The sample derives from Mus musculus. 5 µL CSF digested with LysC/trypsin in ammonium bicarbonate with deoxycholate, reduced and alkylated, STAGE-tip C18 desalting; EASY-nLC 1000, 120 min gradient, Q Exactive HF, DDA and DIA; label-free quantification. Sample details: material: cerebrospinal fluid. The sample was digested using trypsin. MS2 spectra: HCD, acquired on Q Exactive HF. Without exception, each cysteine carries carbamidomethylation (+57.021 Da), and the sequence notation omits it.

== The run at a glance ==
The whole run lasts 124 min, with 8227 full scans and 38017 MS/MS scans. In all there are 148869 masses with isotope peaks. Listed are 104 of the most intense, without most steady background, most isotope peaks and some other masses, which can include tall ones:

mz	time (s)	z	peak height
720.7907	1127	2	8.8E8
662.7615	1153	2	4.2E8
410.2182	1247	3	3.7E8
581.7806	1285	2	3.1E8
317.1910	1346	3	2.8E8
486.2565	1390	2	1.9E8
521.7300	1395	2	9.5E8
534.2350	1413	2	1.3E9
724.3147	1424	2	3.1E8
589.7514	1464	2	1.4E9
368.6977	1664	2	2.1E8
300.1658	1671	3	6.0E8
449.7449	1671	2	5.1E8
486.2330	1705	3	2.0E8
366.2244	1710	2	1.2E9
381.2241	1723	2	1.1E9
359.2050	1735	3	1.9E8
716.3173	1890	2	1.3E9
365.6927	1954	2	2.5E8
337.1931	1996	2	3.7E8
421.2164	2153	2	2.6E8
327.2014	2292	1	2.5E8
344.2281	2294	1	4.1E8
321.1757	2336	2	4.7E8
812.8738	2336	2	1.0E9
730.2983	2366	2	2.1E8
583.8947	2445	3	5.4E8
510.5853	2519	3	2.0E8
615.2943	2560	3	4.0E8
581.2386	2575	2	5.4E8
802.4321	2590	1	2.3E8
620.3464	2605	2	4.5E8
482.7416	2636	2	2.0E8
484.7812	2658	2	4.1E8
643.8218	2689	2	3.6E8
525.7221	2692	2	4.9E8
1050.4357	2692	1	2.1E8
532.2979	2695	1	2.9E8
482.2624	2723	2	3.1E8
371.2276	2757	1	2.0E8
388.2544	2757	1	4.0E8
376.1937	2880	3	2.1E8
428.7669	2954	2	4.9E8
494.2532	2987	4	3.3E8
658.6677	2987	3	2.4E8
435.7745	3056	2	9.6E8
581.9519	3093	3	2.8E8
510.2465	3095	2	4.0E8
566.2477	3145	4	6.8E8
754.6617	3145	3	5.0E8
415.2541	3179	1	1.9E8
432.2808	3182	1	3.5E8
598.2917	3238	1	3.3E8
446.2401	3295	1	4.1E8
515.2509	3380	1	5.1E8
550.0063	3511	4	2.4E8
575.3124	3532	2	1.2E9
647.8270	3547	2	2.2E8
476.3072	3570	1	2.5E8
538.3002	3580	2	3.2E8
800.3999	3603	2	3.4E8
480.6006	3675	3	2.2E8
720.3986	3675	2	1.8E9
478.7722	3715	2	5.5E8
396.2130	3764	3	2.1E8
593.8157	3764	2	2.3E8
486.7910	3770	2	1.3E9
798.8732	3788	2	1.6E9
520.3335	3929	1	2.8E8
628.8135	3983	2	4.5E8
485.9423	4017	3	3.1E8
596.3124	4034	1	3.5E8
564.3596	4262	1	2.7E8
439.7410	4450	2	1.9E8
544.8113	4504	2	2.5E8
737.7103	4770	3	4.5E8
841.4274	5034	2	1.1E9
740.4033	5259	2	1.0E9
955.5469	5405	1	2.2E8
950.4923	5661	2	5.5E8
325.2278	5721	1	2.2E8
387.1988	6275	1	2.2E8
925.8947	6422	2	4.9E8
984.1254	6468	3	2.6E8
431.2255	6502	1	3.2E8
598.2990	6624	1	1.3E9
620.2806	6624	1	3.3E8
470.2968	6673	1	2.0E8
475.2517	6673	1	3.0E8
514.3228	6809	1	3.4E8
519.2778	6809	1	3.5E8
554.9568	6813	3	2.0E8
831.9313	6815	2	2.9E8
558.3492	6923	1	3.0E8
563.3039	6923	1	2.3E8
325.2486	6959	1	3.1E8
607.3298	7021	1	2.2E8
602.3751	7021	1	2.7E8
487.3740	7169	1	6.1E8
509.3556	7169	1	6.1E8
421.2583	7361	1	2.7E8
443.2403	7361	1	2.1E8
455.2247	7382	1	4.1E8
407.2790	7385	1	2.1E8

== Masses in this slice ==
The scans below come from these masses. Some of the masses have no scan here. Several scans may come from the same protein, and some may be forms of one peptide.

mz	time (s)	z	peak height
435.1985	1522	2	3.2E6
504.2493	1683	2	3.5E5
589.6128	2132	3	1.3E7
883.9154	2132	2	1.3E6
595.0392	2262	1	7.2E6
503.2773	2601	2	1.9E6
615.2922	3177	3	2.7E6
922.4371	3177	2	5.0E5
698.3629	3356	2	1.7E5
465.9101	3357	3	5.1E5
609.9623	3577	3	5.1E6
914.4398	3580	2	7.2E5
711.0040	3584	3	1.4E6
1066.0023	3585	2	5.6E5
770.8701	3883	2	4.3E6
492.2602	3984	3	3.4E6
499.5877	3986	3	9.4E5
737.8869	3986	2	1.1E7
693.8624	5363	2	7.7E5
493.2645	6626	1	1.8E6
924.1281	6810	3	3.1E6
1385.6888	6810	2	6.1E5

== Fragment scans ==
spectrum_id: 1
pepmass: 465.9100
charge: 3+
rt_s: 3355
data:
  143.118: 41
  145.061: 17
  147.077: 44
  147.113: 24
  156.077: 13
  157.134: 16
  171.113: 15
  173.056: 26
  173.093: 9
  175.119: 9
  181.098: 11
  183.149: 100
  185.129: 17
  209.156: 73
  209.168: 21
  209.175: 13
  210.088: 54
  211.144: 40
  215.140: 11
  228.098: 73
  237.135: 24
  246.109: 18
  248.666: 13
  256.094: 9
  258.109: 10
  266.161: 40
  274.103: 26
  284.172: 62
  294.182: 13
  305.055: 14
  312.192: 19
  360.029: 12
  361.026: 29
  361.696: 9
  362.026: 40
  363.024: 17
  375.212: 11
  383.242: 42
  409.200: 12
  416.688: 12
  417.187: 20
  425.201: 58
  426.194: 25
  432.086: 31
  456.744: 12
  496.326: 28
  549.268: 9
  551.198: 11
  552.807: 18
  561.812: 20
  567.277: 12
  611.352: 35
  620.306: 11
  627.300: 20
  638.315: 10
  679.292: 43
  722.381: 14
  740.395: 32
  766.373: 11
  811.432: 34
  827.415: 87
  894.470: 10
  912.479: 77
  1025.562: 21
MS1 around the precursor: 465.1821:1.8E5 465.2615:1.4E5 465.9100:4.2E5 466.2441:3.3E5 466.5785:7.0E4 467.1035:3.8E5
Explained peaks:
145.06 a2
147.11 y1
173.06 b2
246.11 a3
248.67 y4^2+
256.09 b3-18
266.16 y2-18
274.10 b3
284.17 y2
294.18 int. TPL-18
312.19 int. TPL
361.70 y6-18^2+
383.24 y3
456.74 y8^2+
496.33 y4
552.81 y10-18^2+
561.81 y10^2+
567.28 b6-18
611.35 y5
627.30 int. PLTAED
638.32 b7-18
722.38 y6-18
740.40 y6
811.43 y7
894.47 y8-18
912.48 y8
1025.56 y9
Best match: DGTPLTAEDIVHK
Reliability: very strong, 99%
Protein: Secretogranin-3 (Scg3, P47867)

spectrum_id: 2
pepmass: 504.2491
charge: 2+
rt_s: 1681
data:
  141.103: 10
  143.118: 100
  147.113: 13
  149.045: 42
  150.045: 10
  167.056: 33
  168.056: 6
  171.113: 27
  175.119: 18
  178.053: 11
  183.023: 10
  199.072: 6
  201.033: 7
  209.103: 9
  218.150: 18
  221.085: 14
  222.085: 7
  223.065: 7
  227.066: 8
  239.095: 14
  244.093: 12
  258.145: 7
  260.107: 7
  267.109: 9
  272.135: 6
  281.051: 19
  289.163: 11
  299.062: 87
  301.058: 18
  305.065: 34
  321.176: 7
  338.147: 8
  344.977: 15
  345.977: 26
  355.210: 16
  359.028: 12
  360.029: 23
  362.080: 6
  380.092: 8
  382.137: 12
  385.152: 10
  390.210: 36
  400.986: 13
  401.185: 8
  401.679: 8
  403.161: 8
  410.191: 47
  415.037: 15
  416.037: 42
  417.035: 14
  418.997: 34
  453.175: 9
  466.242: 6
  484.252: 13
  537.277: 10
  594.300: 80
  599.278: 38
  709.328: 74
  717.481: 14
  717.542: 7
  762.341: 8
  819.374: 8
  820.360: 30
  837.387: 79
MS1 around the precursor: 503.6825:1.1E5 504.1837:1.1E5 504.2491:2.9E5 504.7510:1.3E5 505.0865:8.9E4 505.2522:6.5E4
Explained peaks:
143.12 a2
171.11 b2
175.12 y1
272.14 y2-17
289.16 y2
390.21 y3
410.19 y7-18^2+
537.28 y4
594.30 y5
709.33 y6
819.37 y7-18
820.36 y7-17
837.39 y7
Best match: AVQDGFTNR
Reliability: very strong, 99%
Protein: Secretogranin-3 (Scg3, P47867)

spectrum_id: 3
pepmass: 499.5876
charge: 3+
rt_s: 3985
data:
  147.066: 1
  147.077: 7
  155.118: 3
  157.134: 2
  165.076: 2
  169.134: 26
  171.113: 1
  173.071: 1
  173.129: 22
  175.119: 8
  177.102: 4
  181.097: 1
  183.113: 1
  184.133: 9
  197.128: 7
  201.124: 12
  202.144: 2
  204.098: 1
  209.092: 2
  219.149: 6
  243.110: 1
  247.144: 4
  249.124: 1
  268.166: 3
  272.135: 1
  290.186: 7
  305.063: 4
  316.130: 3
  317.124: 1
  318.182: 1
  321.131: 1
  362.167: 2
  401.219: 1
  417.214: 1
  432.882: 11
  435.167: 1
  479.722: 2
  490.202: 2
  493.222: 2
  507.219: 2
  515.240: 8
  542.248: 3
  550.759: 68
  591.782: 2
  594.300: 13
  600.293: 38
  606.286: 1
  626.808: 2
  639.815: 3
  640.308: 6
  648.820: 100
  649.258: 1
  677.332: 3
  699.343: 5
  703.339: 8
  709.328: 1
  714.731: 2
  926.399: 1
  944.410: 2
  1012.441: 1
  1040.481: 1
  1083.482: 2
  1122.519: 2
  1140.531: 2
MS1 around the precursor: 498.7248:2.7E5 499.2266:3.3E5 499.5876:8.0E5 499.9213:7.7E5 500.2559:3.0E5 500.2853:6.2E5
Explained peaks:
169.13 int. PV-28
171.11 int. VA
173.13 a2
175.12 y1
183.11 b2-18
197.13 int. PV
201.12 b2
249.12 int. FT
268.17 int. PVA
272.14 y2-17
432.88 y12^3+
479.72 y8^2+
515.24 y9^2+
542.25 y10-17^2+
550.76 y10^2+
591.78 y11-17^2+
594.30 y5
600.29 y11^2+
639.82 y12-18^2+
640.31 y12-17^2+
648.82 y12^2+
699.34 y13^2+
1012.44 y9-17
1083.48 y10-17
Best match: VTPVAAVQDGFTNR + a sodium ion in place of a proton (+21.982 Da) (site open)
Reliability: strong, 90%
Protein: Secretogranin-3 (Scg3, P47867)

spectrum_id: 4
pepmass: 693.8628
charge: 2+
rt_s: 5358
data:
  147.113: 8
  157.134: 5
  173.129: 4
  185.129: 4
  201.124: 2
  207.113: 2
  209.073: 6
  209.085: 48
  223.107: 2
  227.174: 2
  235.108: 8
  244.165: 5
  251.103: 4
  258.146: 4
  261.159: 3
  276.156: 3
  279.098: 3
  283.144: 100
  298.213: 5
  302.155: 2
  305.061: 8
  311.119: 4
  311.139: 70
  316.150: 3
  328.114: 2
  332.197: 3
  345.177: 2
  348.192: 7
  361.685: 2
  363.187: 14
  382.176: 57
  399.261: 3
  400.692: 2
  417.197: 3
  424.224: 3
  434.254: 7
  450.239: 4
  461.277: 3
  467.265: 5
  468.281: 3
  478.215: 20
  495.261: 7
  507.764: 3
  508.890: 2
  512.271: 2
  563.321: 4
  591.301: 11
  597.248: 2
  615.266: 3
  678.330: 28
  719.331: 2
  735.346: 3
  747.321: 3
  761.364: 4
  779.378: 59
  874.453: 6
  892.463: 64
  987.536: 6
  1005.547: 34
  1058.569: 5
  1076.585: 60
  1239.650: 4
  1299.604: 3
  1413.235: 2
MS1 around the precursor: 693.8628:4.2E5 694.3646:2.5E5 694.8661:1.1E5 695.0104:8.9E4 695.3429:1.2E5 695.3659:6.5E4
Explained peaks:
147.11 y1
157.13 int. AL-28
173.13 int. SI-28
185.13 int. AL
201.12 int. SI
207.11 int. YA-28
227.17 int. LL
235.11 int. YA
258.15 y2-18
276.16 y2
283.14 a2
298.21 int. ALL
311.14 b2
316.15 int. SID
345.18 y3-18
348.19 int. YAL
363.19 y3
382.18 b3
399.26 int. ALLT
417.20 int. TSID
461.28 int. YALL
467.27 a4
478.22 y4
495.26 b4
591.30 y5
678.33 y6
761.36 y7-18
779.38 y7
874.45 y8-18
892.46 y8
987.54 y9-18
1005.55 y9
1058.57 y10-18
1076.59 y10
1239.65 y11
Best match: FYALLTSIDSEK
Reliability: very strong, 99%
Protein: Secretogranin-3 (Scg3, P47867)

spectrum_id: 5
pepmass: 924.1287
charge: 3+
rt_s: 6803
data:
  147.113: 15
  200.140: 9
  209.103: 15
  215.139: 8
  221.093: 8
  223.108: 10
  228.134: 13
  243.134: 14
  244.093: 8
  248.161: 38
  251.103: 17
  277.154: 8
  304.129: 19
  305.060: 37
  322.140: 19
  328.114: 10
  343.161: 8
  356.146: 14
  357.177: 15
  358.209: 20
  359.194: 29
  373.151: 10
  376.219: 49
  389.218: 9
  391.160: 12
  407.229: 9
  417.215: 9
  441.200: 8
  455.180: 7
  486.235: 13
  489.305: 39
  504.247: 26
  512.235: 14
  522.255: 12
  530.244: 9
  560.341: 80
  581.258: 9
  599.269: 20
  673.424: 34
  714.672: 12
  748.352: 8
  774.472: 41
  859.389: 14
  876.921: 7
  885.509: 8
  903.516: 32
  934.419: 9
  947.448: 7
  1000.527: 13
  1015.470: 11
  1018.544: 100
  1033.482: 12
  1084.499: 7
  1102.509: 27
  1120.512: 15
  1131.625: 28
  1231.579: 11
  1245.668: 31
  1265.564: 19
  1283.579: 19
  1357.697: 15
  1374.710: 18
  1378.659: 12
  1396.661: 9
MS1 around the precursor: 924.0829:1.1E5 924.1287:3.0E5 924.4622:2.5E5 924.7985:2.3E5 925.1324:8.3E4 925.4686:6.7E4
Explained peaks:
147.11 y1
200.14 int. NL-28
215.14 int. TI
221.09 b2
223.11 int. SY-28
228.13 int. NL
243.13 int. LE
244.09 int. EN
248.16 y2
251.10 int. SY
277.15 int. YL
304.13 b3-18
322.14 b3
343.16 int. NLD
356.15 int. PEE
357.18 int. LEN
358.21 y3-18
359.19 y3-17
376.22 y3
417.22 b4-18
489.31 y4
504.25 b5-18
512.24 int. PEEGV
522.26 b5
560.34 y5
599.27 int. PEEGVS
673.42 y6
748.35 b7
774.47 y7
859.39 b8-18
885.51 y8-18
903.52 y8
934.42 b9
1000.53 y9-18
1015.47 b10-18
1018.54 y9
1033.48 b10
1102.51 b11-18
1120.51 b11
1131.63 y10
1245.67 y11
1265.56 b12-18
1283.58 b12
1357.70 y12-17
1374.71 y12
1378.66 b13-18
1396.66 b13
Best match: YGTISPEEGVSYLENLDETIALQTK
Reliability: very strong, 98%
Protein: Secretogranin-3 (Scg3, P47867)

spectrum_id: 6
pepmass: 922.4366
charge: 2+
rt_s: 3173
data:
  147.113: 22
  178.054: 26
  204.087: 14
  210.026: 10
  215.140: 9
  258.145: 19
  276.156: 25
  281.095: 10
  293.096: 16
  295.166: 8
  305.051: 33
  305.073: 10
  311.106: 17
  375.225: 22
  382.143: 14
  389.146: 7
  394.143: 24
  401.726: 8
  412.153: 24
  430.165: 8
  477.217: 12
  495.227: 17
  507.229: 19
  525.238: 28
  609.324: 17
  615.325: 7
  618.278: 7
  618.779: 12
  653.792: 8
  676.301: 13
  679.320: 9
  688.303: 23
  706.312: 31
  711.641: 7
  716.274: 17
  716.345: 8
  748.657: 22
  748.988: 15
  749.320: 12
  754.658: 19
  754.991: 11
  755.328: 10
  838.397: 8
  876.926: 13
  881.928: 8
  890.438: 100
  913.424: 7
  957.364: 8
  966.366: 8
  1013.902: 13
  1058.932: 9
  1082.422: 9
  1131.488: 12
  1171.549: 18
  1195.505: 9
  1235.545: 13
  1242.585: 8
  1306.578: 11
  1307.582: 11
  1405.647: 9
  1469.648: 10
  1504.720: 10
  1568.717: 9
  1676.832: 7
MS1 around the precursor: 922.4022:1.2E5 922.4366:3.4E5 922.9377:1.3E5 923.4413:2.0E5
Explained peaks:
147.11 y1
258.15 y2-18
276.16 y2
375.23 y3
525.24 b8^2+
609.32 y5
615.33 b5-64
618.28 b10^2+
653.79 b11^2+
679.32 b5
890.44 prec-64^2+
913.42 prec-18^2+
1171.55 b10-64
1235.55 b10
1242.59 b11-64
1306.58 b11
1307.58 b11 13C
1405.65 b12-64
1469.65 b12
1504.72 b13-64
1568.72 b13
Best match: M[+15.9949]RDFINQQADAYVEK
Reliability: very strong, 99%
Protein: Secretogranin-3 (Scg3, P47867)

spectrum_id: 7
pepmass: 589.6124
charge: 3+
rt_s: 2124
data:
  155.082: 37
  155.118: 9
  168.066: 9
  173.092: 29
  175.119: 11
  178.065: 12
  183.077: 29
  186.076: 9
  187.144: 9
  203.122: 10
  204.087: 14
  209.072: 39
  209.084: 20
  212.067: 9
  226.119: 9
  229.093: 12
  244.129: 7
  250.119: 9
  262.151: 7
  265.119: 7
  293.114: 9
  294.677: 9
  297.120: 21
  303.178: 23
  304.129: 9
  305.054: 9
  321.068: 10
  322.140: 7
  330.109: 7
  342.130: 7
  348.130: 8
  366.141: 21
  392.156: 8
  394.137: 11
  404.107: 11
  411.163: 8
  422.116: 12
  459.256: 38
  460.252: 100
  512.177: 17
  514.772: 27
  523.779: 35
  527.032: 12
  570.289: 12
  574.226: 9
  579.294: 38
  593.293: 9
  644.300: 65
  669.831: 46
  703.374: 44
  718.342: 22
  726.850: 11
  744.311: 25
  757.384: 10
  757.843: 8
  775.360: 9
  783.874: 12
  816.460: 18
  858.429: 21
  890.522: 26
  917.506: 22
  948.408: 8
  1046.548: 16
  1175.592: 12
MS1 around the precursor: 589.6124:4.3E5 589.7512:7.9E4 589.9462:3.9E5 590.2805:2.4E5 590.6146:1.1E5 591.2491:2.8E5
Explained peaks:
173.09 a2
175.12 y1
183.08 b2-18
229.09 int. NN
244.13 int. DK
262.15 y2
265.12 int. YE-28
293.11 int. YE
294.68 y5^2+
297.12 b3-18
392.16 int. NNY
411.16 b4-18
459.26 y8^2+
460.25 y4
514.77 y9-18^2+
523.78 y9^2+
574.23 b5-18
579.29 y10-18^2+
669.83 y11^2+
703.37 y6
718.34 y12-17^2+
726.85 y12^2+
775.36 y13-17^2+
783.87 y13^2+
816.46 y7
917.51 y8
1046.55 y9
1175.59 y10
Best match: EANNYEETLDKPTSR
Reliability: very strong, 99%
Protein: Secretogranin-3 (Scg3, P47867)

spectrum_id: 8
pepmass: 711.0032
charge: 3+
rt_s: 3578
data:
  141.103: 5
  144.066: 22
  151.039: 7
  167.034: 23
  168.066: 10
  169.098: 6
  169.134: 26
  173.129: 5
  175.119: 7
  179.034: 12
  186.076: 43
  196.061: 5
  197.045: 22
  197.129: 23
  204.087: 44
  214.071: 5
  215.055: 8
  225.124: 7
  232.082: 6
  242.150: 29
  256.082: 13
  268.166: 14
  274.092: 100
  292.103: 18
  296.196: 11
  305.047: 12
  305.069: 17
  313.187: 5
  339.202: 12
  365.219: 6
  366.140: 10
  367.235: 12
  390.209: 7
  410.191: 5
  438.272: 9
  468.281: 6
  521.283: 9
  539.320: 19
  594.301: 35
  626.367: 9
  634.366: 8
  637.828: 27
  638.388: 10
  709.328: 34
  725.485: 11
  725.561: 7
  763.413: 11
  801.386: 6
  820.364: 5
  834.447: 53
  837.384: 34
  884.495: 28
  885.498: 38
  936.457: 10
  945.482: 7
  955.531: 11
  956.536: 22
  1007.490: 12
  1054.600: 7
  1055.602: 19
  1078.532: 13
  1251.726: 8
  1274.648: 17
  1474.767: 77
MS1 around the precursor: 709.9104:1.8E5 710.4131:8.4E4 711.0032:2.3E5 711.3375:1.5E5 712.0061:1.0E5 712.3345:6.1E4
Explained peaks:
144.07 oxonium HexNAc fragment
168.07 oxonium HexNAc-2H2O
169.13 int. PV-28
173.13 a2
175.12 y1
186.08 oxonium HexNAc-H2O
197.13 int. PV
204.09 oxonium HexNAc
242.15 int. VAA
268.17 int. PVA
274.09 oxonium NeuAc-H2O
292.10 oxonium NeuAc
339.20 int. PVAA
366.14 oxonium HexHexNAc
390.21 y3
410.19 y7-18^2+
438.27 int. PVAAV
468.28 b5
539.32 b6
594.30 y5
637.83 y12^2+
638.39 b7
709.33 y6
820.36 y7-17
837.38 y7
936.46 y8
1007.49 y9
1078.53 y10
1274.65 y12
1474.77 Y0
Best match: VTPVAAVQDGFTNR, carrying O-linked sugar of composition HexNAc1Hex1NeuAc1 (+656.228 Da) at an undetermined site
Reliability: strong, 90%
Protein: Secretogranin-3 (Scg3, P47867)

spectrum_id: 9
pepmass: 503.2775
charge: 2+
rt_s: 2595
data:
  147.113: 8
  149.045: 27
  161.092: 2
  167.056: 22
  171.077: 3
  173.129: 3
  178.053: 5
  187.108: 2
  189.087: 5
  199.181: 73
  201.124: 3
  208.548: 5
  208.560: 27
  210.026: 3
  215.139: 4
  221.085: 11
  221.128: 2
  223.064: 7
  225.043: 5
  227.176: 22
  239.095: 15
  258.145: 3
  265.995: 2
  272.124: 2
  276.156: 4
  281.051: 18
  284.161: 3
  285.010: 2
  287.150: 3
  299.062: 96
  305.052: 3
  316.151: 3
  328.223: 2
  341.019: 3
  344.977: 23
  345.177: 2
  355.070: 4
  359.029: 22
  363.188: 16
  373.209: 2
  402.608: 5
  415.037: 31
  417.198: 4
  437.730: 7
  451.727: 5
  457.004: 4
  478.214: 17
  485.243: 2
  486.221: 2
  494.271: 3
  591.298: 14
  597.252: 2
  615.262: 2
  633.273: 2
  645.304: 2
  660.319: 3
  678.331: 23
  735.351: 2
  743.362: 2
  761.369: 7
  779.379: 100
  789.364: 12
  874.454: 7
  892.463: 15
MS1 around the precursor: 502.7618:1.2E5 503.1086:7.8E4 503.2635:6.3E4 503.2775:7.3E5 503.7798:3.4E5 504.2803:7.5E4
Against scan 4, this peptide measures about 381.17 Da lighter. The peaks in common include scan 4's y1, y2, y3, y4, y5, y6, y7 and y8.
Explained peaks:
147.11 y1
161.09 int. TS-28
171.08 int. TS-18
173.13 int. SI-28
189.09 int. TS
199.18 a2
201.12 int. SI
215.14 int. LT
227.18 b2
258.15 y2-18
276.16 y2
287.15 y5-18^2+
316.15 int. SID
328.22 b3
345.18 y3-18
363.19 y3
417.20 int. TSID
437.73 y8-18^2+
478.21 y4
494.27 prec-18^2+
591.30 y5
660.32 y6-18
678.33 y6
761.37 y7-18
779.38 y7
874.45 y8-18
892.46 y8
Best match: LLTSIDSEK
Reliability: very strong, 99%
Protein: Secretogranin-3 (Scg3, P47867)

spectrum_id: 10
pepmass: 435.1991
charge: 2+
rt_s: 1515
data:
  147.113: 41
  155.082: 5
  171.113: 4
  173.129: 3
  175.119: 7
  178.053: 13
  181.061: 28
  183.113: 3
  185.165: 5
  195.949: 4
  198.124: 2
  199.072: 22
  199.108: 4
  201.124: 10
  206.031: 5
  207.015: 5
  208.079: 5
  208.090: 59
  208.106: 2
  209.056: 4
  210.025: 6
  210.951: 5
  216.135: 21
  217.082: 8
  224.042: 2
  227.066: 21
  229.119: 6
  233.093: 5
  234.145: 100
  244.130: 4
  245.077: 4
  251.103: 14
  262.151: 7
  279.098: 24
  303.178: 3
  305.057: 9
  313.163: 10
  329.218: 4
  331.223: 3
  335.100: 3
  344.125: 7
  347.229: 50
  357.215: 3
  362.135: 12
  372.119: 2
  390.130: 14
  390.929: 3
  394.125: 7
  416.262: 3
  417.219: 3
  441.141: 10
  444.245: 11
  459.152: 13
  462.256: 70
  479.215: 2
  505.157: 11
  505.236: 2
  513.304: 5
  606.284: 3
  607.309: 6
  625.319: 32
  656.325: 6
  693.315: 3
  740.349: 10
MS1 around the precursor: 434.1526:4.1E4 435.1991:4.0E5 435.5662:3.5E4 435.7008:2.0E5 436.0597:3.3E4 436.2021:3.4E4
Explained peaks:
147.11 y1
173.13 int. LS-28
183.11 int. LS-18
201.12 int. LS
216.14 y2-18
217.08 a2
227.07 b2-18
229.12 int. DL
234.15 y2
245.08 b2
251.10 int. DY-28
279.10 int. DY
313.16 y5^2+
329.22 y3-18
347.23 y3
390.13 b3-18
394.13 int. DYD
444.25 y4-18
462.26 y4
479.22 int. YDLS
505.16 b4-18
607.31 y5-18
625.32 y5
740.35 y6
Best match: EDYDLSK
Reliability: very strong, 99%
Protein: Secretogranin-3 (Scg3, P47867)

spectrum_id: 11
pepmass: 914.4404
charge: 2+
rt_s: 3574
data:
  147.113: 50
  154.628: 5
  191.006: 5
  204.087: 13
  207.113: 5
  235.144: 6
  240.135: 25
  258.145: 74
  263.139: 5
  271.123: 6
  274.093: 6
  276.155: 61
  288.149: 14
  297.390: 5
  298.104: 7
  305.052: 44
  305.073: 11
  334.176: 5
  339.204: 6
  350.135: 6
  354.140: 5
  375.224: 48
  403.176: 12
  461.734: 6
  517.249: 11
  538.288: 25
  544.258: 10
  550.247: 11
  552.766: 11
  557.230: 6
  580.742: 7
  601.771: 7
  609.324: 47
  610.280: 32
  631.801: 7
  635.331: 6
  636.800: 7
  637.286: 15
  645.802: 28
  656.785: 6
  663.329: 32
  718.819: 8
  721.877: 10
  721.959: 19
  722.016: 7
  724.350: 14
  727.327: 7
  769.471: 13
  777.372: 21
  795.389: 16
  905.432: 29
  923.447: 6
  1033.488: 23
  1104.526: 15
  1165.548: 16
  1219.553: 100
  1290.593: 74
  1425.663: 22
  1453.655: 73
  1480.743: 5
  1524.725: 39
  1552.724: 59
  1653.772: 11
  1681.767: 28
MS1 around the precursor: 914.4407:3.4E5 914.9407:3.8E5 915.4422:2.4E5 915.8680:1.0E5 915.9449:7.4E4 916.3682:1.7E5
Against scan 6, this peptide measures about 15.99 Da lighter. The peaks in common include that scan's y1, y2, y3 and y5. Moved by the same mass, divided by the ion's charge: scan 6's b5 to 663.33, b8^2+ to 517.25, b10 to 1219.55, b10^2+ to 610.28, b11 to 1290.59.
Explained peaks:
147.11 y1
235.14 int. YV-28
258.15 y2-18
263.14 int. YV
271.12 b2-17
276.16 y2
288.15 b2
334.18 int. AYV
350.14 int. DAY
375.22 y3
403.18 b3
517.25 b8^2+
538.29 y4
544.26 b9-17^2+
550.25 b4
552.77 b9^2+
601.77 b10-17^2+
609.32 y5
610.28 b10^2+
635.33 a5
636.80 b11-18^2+
637.29 b11-17^2+
645.80 b11^2+
663.33 b5
718.82 b12-17^2+
724.35 y6
727.33 b12^2+
777.37 b6
795.39 y7
905.43 b7
923.45 y8
1033.49 b8
1104.53 b9
1165.55 y10
1219.55 b10
1290.59 b11
1425.66 a12
1453.66 b12
1524.73 a13
1552.72 b13
1653.77 a14
1681.77 b14
Best match: MRDFINQQADAYVEK
Reliability: very strong, 99%
Protein: Secretogranin-3 (Scg3, P47867)

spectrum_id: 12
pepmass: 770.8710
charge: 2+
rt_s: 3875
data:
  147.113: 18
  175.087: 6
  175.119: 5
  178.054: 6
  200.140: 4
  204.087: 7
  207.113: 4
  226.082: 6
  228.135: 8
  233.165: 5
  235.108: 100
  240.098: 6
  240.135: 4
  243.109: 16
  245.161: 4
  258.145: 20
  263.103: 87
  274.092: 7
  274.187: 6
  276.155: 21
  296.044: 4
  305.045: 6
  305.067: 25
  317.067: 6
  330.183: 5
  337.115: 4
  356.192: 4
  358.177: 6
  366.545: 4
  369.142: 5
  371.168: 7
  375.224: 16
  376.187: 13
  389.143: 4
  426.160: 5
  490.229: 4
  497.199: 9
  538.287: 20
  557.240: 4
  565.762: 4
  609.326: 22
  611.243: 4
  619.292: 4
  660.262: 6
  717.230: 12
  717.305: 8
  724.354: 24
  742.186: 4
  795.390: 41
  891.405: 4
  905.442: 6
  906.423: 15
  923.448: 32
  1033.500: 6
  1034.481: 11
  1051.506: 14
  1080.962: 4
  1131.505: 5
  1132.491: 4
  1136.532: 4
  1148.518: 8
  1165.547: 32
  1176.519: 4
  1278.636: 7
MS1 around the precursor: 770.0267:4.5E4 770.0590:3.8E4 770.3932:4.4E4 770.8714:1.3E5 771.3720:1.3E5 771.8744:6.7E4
Compared with scan 11, the neutral mass is about 287.14 Da lighter. Shared peaks include scan 11's y2, y3, y4, y5, y6, y7, y8 and y10. Moved by the same mass: that scan's b4 to 263.10 (b2 here), b5 to 376.19 (b3 here), b6 to 490.23 (b4 here).
Explained peaks:
147.11 y1
200.14 int. IN-28
228.14 int. IN
235.11 a2
243.11 int. NQ
258.15 y2-18
263.10 b2
276.16 y2
356.19 int. INQ
358.18 b3-18
371.17 int. NQQ
375.22 y3
376.19 b3
490.23 b4
538.29 y4
609.33 y5
724.35 y6
795.39 y7
905.44 y8-18
906.42 y8-17
923.45 y8
1033.50 y9-18
1034.48 y9-17
1051.51 y9
1165.55 y10
1278.64 y11
Best match: DFINQQADAYVEK
Reliability: very strong, 99%
Protein: Secretogranin-3 (Scg3, P47867)

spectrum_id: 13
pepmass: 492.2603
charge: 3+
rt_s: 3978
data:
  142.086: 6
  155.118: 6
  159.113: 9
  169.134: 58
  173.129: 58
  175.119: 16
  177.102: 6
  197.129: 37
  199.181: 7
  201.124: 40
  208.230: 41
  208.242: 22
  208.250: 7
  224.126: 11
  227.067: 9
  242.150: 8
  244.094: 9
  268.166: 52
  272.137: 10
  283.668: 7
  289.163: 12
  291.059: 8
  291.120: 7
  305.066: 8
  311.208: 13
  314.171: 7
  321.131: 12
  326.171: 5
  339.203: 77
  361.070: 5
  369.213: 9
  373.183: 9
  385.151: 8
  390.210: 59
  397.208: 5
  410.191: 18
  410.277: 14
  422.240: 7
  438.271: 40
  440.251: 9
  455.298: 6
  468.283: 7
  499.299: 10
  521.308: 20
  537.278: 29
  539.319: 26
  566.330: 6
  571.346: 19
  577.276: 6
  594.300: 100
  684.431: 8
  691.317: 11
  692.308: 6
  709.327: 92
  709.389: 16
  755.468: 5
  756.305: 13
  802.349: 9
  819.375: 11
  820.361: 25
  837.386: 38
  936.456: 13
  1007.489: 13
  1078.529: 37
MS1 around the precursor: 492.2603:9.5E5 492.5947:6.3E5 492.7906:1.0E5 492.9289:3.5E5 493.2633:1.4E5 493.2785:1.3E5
Relative to scan 3, this peptide measures about 21.98 Da lighter. The peaks in common include scan 3's b2, y1 and y5.
Explained peaks:
169.13 int. PV-28
173.13 a2
175.12 y1
197.13 int. PV
201.12 b2
242.15 int. VAA
244.09 int. QD
268.17 int. PVA
272.14 y2-17
289.16 y2
339.20 int. PVAA
369.21 int. TPVA
373.18 y3-17
390.21 y3
410.19 y7-18^2+
438.27 int. PVAAV
468.28 b5
521.31 b6-18
537.28 y4
539.32 b6
566.33 int. PVAAVQ
577.28 y5-17
594.30 y5
691.32 y6-18
709.33 y6
819.38 y7-18
820.36 y7-17
837.39 y7
936.46 y8
1007.49 y9
1078.53 y10
Best match: VTPVAAVQDGFTNR
Reliability: very strong, 99%
Protein: Secretogranin-3 (Scg3, P47867)

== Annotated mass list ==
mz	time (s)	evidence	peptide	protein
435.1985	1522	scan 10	EDYDLSK	Scg3
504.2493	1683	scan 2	AVQDGFTNR	Scg3
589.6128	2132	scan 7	EANNYEETLDKPTSR	Scg3
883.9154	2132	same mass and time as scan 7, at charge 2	EANNYEETLDKPTSR	Scg3
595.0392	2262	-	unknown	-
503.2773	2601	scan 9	LLTSIDSEK	Scg3
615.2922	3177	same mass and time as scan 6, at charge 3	M[+15.9949]RDFINQQADAYVEK	Scg3
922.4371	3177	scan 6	M[+15.9949]RDFINQQADAYVEK	Scg3
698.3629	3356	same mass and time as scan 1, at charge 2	DGTPLTAEDIVHK	Scg3
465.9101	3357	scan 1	DGTPLTAEDIVHK	Scg3
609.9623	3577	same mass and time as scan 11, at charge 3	MRDFINQQADAYVEK	Scg3
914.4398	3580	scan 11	MRDFINQQADAYVEK	Scg3
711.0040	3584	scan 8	VTPVAAVQDGFTNR with O-linked sugar of composition HexNAc1Hex1NeuAc1 (+656.228 Da) (unlocalised)	Scg3
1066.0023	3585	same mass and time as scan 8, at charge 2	VTPVAAVQDGFTNR + O-linked sugar of composition HexNAc1Hex1NeuAc1 (+656.228 Da) (site open)	Scg3
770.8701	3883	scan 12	DFINQQADAYVEK	Scg3
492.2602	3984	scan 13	VTPVAAVQDGFTNR	Scg3
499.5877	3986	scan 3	VTPVAAVQDGFTNR plus a sodium ion in place of a proton (+21.982 Da), site not determined	Scg3
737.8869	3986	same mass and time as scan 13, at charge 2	VTPVAAVQDGFTNR	Scg3
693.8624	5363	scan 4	FYALLTSIDSEK	Scg3
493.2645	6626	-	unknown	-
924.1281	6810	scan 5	YGTISPEEGVSYLENLDETIALQTK	Scg3
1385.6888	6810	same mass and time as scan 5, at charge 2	YGTISPEEGVSYLENLDETIALQTK	Scg3

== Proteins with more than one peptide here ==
- Scans 1, 2, 3, 4, 5, 6, 7, 8, 9, 10, 11, 12 and 13: 10 peptides of Secretogranin-3 (Scg3, P47867). These scans cover residues 145-157, 207-221, 233-246, 283-294, 319-343 and 432-453 of its 471 residues.